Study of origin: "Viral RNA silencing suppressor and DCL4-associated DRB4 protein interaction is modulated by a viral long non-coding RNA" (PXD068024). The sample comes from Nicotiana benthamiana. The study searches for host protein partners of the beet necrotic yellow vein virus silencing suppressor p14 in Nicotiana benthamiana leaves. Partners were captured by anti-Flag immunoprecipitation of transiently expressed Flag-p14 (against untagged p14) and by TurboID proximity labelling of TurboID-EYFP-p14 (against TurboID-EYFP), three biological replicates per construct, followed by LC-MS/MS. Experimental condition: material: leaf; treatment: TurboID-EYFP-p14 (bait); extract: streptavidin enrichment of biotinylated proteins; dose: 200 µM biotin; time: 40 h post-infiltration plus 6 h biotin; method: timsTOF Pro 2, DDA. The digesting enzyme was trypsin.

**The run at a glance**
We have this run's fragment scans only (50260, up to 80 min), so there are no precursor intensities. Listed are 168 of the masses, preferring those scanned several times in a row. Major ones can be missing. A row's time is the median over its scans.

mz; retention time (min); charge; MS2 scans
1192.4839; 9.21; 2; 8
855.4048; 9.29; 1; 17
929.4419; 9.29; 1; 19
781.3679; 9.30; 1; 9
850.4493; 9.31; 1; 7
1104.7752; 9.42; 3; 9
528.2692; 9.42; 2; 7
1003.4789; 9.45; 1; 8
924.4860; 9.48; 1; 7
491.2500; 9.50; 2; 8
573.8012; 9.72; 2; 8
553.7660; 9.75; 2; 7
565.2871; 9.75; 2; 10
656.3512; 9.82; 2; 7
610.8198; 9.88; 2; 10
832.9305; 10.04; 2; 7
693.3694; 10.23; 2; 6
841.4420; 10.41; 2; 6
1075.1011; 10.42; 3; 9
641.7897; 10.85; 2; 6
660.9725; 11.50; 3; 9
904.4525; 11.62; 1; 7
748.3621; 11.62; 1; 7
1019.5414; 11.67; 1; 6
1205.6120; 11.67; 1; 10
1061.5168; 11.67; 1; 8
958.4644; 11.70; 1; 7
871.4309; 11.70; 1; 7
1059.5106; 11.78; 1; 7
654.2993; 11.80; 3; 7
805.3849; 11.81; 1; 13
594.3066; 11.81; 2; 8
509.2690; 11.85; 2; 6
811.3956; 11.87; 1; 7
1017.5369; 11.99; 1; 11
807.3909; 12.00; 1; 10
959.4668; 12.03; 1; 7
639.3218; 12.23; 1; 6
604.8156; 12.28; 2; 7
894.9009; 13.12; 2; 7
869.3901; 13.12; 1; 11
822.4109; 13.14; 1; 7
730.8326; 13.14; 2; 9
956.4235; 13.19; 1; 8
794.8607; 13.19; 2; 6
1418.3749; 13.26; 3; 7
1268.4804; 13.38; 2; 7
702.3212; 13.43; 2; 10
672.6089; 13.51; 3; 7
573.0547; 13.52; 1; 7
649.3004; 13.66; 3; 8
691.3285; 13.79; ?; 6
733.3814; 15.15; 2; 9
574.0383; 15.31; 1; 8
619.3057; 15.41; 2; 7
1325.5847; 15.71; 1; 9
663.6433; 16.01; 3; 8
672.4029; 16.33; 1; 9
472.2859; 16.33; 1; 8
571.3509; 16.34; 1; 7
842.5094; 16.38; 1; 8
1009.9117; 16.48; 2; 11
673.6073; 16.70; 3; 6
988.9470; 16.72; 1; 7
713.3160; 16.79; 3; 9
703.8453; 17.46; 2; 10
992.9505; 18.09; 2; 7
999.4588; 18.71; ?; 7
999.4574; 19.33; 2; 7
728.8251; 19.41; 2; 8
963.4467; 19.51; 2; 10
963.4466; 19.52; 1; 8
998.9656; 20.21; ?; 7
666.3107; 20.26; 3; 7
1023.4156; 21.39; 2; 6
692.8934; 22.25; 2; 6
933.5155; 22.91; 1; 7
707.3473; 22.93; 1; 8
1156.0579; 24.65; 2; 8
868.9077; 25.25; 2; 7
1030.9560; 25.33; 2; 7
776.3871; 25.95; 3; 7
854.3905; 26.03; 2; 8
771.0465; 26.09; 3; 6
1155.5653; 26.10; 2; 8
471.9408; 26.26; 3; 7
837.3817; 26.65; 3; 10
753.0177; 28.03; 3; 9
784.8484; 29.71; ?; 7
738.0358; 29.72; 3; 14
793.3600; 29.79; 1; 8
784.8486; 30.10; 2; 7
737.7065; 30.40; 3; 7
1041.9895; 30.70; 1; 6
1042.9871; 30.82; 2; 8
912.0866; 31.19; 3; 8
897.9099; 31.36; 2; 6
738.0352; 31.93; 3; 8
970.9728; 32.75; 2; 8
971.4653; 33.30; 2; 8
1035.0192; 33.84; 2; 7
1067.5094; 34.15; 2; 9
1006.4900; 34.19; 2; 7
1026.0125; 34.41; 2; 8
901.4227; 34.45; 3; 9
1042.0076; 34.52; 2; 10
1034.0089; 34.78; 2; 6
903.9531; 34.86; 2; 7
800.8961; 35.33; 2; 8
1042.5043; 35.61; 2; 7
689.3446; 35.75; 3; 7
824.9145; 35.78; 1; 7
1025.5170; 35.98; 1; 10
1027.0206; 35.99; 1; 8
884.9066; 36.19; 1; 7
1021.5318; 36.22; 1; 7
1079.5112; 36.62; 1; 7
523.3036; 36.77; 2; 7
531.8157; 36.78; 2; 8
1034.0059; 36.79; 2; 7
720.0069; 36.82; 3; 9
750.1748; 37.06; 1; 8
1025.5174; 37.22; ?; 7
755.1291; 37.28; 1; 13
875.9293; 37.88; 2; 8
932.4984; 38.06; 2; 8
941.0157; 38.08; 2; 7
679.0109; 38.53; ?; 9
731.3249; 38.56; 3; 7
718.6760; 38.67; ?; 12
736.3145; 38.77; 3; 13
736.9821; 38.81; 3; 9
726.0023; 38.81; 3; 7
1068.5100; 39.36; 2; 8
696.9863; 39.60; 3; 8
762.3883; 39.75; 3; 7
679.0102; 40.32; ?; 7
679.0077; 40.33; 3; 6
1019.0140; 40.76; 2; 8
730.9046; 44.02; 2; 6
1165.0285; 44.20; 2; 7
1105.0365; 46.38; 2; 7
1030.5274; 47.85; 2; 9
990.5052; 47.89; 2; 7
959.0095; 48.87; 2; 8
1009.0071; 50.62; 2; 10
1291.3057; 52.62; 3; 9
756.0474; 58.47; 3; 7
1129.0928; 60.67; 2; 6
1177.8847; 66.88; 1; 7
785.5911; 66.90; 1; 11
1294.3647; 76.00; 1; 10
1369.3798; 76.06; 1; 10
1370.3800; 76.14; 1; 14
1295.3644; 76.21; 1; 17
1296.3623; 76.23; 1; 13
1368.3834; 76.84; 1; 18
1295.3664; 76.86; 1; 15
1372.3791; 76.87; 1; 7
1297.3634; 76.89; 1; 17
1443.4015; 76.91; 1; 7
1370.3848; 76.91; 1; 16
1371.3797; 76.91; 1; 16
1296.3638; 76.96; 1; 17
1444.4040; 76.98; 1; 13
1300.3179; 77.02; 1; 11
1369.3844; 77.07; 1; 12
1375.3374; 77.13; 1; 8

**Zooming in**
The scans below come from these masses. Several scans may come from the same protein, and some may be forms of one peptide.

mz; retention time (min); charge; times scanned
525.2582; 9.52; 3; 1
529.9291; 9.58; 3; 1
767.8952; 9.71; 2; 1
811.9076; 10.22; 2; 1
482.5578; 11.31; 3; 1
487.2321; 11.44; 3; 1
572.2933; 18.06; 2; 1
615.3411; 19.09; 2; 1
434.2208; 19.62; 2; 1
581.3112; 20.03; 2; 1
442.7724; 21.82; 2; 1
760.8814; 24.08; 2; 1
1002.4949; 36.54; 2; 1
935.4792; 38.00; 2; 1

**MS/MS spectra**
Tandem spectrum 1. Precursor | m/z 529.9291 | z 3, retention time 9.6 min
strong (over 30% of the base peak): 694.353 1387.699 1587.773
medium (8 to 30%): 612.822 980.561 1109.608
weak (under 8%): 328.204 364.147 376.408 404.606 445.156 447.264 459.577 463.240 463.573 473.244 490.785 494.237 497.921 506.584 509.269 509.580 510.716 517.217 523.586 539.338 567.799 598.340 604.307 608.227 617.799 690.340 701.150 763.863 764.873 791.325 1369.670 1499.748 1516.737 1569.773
Plausible peptides:
  AEYDESGPSIVHRK (confidence 99%)
From: Actin-97 (LOC104223301, A0A1U7WEE7, Nicotiana sylvestris)
Peaks accounted for: b3 (364.15); y8++ (447.26); y12+++ (463.24); y12+++ M+1 (463.57); y9++ (490.79); y4 (539.34); y11-NH3++ (604.31); b5 (608.23); y11++ (612.82); y12++ (694.35); y9 (980.56); y10 (1109.61); y12-H2O (1369.67); y12 (1387.70); y13 (1516.74); prec (1587.77)

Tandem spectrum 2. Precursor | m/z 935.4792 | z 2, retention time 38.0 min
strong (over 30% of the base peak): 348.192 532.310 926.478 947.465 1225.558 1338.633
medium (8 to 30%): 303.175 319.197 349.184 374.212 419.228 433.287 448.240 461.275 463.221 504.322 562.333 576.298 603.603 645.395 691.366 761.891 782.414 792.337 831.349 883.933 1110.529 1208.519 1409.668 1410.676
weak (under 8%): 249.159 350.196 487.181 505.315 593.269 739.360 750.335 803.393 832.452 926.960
Plausible peptides:
  LAYIALDYEQELETAK (confidence 99%)
From: Actin-97 (LOC104223301, A0A1U7WEE7, Nicotiana sylvestris)
Peaks accounted for: y3 (319.20); b3 (348.19); internal-AYIA (419.23); y4 (448.24); b4 (461.28); internal-ALDY (463.22); b5 (532.31); b6 (645.40); y13++ (761.89); prec-H2O++ (926.48); prec-NH3++ (926.96); y8 (947.47); y9 (1110.53); y10-NH3 (1208.52); y10 (1225.56); y11 (1338.63); y12 (1409.67); y12 M+1 (1410.68)

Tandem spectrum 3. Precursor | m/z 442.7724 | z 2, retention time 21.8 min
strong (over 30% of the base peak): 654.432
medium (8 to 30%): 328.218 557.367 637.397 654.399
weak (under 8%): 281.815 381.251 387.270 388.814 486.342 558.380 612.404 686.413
Plausible peptides:
  VMPAVIVR (confidence 99%)
From: a variant or close relative of Large ribosomal subunit protein uL14 (RPL23, Q07760, Nicotiana tabacum)
Peaks accounted for: internal-PAVI (381.25); y3 (387.27); y4 (486.34); y5 (557.37); y6-NH3 (637.40); y6 (654.43)

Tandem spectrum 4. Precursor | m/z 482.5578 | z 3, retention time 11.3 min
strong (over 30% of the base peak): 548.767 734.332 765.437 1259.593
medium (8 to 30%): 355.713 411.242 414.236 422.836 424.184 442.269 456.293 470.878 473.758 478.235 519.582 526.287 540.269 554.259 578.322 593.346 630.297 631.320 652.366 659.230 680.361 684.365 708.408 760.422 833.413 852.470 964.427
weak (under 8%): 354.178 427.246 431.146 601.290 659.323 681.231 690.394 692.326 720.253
Plausible peptides:
  GEYDESGPSIVHR (confidence 99%)
From: a variant or close relative of Actin-97 (LOC104223301, A0A1U7WEE7, Nicotiana sylvestris)
Peaks accounted for: y3 (411.24); y10++ (548.77); y5-H2O (593.35); y11++ (630.30); b6 (681.23); y6-H2O (690.39); y6 (708.41); y7 (765.44); y8 (852.47); y11 (1259.59)

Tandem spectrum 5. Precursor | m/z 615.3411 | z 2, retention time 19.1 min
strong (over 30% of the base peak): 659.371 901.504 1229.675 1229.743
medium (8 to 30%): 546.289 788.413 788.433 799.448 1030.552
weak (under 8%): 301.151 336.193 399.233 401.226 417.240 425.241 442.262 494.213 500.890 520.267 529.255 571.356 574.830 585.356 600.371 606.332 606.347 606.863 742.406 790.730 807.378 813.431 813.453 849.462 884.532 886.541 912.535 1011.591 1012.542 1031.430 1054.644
Plausible peptides:
  AKELELELER (confidence 99%)
From: a variant or close relative of Uncharacterized protein LOC107802930 (LOC107802930, A0A1S4AZ99, Nicotiana tabacum)
Peaks accounted for: y3-H2O (399.23); y3 (417.24); b4-NH3 (425.24); b4 (442.26); y4-NH3 (529.26); y4 (546.29); prec-H2O++ (606.33); y5 (659.37); y6 (788.41); b7 (813.43); y7 (901.50); y8-H2O (1012.54); y8 (1030.55); prec (1229.68)

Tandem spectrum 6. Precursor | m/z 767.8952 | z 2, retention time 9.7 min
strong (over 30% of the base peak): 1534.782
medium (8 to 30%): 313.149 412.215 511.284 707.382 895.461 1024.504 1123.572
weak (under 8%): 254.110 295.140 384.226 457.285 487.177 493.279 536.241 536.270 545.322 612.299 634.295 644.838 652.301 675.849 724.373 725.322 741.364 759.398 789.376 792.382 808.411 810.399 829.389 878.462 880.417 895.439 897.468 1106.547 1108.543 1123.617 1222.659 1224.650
Plausible peptides:
  SPQVVESTYSGRPK (confidence 99%)
From: Fe2OG dioxygenase domain-containing protein (LOC107830493, A0A1S4DJK9, Nicotiana tabacum)
Peaks accounted for: b3-H2O (295.14); b3 (313.15); b4 (412.22); y4 (457.29); b5-H2O (493.28); b5 (511.28); y12++ (675.85); y6 (707.38); y13++ (724.37); y7 (808.41); b8-H2O (810.40); y8 (895.46); y9 (1024.50); y10-NH3 (1106.55); y10 (1123.57); y11 (1222.66); prec (1534.78)

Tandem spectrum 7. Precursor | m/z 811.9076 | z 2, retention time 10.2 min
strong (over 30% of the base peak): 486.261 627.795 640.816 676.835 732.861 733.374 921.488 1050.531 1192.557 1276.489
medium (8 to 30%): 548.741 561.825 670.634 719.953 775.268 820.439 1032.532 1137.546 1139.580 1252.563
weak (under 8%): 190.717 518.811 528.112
Plausible peptides:
  SAIVDSETTEVSKEK (confidence 90%)
From: Probable acyl-activating enzyme 16, chloroplastic (LOC104241251, A0A1U7XQY9, Nicotiana sylvestris)
Peaks accounted for: b5 (486.26); y13++ (732.86); y7 (820.44); y8 (921.49); y9-H2O (1032.53); y9 (1050.53); y10 (1137.55)

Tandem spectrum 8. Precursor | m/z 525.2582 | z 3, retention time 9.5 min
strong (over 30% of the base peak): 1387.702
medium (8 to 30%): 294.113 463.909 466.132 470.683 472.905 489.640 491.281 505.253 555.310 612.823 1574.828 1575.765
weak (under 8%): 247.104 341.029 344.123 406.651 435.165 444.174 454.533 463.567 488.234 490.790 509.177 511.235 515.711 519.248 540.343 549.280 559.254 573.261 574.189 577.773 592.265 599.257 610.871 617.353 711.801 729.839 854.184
Plausible peptides:
  GEYDESGPSIVHRK (confidence 90%)
From: a variant or close relative of Actin-97 (LOC104223301, A0A1U7WEE7, Nicotiana sylvestris)
Peaks accounted for: y9++ (490.79); prec-H2O+++ (519.25); y10++ (555.31); y11++ (612.82); y12 (1387.70)

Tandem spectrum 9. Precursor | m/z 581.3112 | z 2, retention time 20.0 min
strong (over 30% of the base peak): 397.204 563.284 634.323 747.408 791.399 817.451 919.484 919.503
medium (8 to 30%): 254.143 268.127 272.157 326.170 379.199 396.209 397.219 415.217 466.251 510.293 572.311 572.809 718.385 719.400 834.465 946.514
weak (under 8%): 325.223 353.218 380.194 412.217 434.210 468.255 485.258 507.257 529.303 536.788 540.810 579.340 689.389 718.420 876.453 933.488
Plausible peptides:
  EITALAPTSMK (confidence 90%)
From: a variant or close relative of Actin-97 (LOC104223301, A0A1U7WEE7, Nicotiana sylvestris)
Peaks accounted for: b3-H2O (326.17); internal-ALAP (353.22); b4-H2O (397.20); b4 (415.22); b5-H2O (510.29); y5 (563.28); prec-H2O++ (572.31); prec-NH3++ (572.81); y6 (634.32); y7 (747.41); y9 (919.48)

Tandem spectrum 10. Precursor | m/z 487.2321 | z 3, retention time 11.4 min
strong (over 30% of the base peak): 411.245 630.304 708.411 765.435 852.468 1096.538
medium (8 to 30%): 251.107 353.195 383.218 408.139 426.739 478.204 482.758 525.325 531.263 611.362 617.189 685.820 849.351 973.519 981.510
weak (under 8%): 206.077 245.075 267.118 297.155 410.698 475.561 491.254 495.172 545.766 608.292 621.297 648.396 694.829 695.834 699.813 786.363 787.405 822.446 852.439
Against scan 1, this peptide measures about 128.09 Da lighter. Moved by the same mass, divided by the ion's charge: scan 1's y4 to 411.25 (y3 here), y8++ to 383.22 (y7++ here), y9 to 852.47 (y8 here), y9++ to 426.74 (y8++ here), y10 to 981.51 (y9 here).
Plausible peptides:
  AEYDESGPSIVHR (confidence 99%)
From: Actin-97 (LOC104223301, A0A1U7WEE7, Nicotiana sylvestris)
Peaks accounted for: internal-DE (245.08); y7++ (383.22); internal-EYD (408.14); y3 (411.25); y8++ (426.74); y9++ (491.25); internal-YDES (495.17); y5 (611.36); y11-H2O++ (621.30); y11++ (630.30); y12-H2O++ (685.82); y12++ (694.83); y6 (708.41); y7 (765.44); y8 (852.47); y9 (981.51); y10 (1096.54)

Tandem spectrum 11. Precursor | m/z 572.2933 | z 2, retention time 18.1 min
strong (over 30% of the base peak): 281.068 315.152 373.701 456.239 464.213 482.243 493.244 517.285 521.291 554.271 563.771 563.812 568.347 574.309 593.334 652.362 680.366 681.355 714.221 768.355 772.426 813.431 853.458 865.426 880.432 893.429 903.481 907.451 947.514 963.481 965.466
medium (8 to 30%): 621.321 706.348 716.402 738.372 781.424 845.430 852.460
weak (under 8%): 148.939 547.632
Plausible peptides:
  YQATSFGITR (confidence 90%)
From: THO complex subunit 2 (LOC104212507, A0A1U7UVN6, Nicotiana sylvestris)
Peaks accounted for: b4 (464.21); y9-NH3++ (482.24); prec-NH3++ (563.77); y5 (593.33); y6 (680.37); y7 (781.42); y8 (852.46); y9-NH3 (963.48)

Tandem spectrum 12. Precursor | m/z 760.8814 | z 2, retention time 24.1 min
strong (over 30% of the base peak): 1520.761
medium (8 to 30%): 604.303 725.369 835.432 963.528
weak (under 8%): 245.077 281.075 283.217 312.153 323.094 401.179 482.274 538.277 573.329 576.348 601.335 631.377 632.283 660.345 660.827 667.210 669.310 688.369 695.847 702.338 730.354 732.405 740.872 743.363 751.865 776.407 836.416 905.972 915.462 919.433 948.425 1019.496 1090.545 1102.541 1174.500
Plausible peptides:
  ALEDEKFDALVDR (confidence 99%)
From: non-specific serine/threonine protein kinase (LOC107788756, A0A1S3ZNK3, Nicotiana tabacum)
Peaks accounted for: y8++ (482.27); y9-NH3++ (538.28); y5 (573.33); y10++ (604.30); b6-NH3 (669.31); y6 (688.37); y12++ (725.37); prec-H2O++ (751.87); y7 (835.43); b8 (948.43); y8 (963.53); prec (1520.76)

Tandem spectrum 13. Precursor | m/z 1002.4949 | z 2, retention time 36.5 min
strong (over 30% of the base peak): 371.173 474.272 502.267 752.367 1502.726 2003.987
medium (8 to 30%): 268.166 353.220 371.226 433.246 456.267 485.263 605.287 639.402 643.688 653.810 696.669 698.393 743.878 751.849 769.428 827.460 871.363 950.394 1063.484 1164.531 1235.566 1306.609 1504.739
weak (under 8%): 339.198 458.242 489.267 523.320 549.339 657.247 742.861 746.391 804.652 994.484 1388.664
Plausible peptides:
  MSLGLPVAATINC(+57.02)ADNTGAK (confidence 90%)
From: Large ribosomal subunit protein uL14 (RPL23, Q07760, Nicotiana tabacum)
Peaks accounted for: internal-GLP (268.17); b4-H2O (371.17); internal-SLGL (371.23); a5 (474.27); b5 (502.27); y6 (605.29); y13++ (653.81); b7 (698.39); y15-H2O++ (742.86); b8 (769.43); y9 (950.39); y10 (1063.48); y11 (1164.53); y12 (1235.57); y13 (1306.61); y14-NH3 (1388.66); y15 (1502.73); prec (2003.99)

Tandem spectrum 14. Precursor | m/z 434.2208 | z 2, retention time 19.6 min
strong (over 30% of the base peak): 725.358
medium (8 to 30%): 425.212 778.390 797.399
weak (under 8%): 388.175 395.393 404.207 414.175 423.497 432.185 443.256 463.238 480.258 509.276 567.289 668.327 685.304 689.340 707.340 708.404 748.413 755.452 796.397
Plausible peptides:
  AAGTSWFK (confidence 99%)
From: 60S ribosomal protein L4-like (LOC104246146, A0A1U7YLT2, Nicotiana sylvestris)
Peaks accounted for: b5 (388.18); prec-H2O++ (425.21); internal-GTSW (432.19); y3-NH3 (463.24); y3 (480.26); y4 (567.29); y5 (668.33); y6-H2O (707.34); y6 (725.36); y7-H2O (778.39); y7 (796.40)

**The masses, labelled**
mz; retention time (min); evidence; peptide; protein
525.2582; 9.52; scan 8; GEYDESGPSIVHRK; a variant or close relative of Actin-97 (A0A1U7WEE7)
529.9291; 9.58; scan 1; AEYDESGPSIVHRK; Actin-97 (A0A1U7WEE7)
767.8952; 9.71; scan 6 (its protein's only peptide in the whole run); SPQVVESTYSGRPK; Fe2OG dioxygenase domain-containing protein (A0A1S4DJK9) (rests on one peptide)
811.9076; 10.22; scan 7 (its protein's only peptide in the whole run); SAIVDSETTEVSKEK; Probable acyl-activating enzyme 16, chloroplastic (A0A1U7XQY9) (rests on one peptide)
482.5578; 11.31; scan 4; GEYDESGPSIVHR; a variant or close relative of Actin-97 (A0A1U7WEE7)
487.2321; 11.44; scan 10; AEYDESGPSIVHR; Actin-97 (A0A1U7WEE7)
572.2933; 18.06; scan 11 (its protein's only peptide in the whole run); YQATSFGITR; THO complex subunit 2 (A0A1U7UVN6) (rests on one peptide)
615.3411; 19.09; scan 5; AKELELELER; a variant or close relative of Uncharacterized protein LOC107802930 (A0A1S4AZ99)
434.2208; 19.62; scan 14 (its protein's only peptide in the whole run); AAGTSWFK; 60S ribosomal protein L4-like (A0A1U7YLT2) (rests on one peptide)
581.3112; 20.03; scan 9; EITALAPTSMK; a variant or close relative of Actin-97 (A0A1U7WEE7)
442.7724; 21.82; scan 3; VMPAVIVR; a variant or close relative of RPL23
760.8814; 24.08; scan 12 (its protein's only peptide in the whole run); ALEDEKFDALVDR; non-specific serine/threonine protein kinase (A0A1S3ZNK3) (rests on one peptide)
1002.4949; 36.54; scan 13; MSLGLPVAATINC(+57.02)ADNTGAK; RPL23
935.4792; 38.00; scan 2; LAYIALDYEQELETAK; Actin-97 (A0A1U7WEE7)

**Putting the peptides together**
- Scans 1, 2, 4, 8, 9 and 10: 6 peptides of Actin-97 (LOC104223301, A0A1U7WEE7, Nicotiana sylvestris) or of its close relatives.
- Scans 3 and 13: 2 peptides of Large ribosomal subunit protein uL14 (RPL23, Q07760, Nicotiana tabacum) or of its close relatives.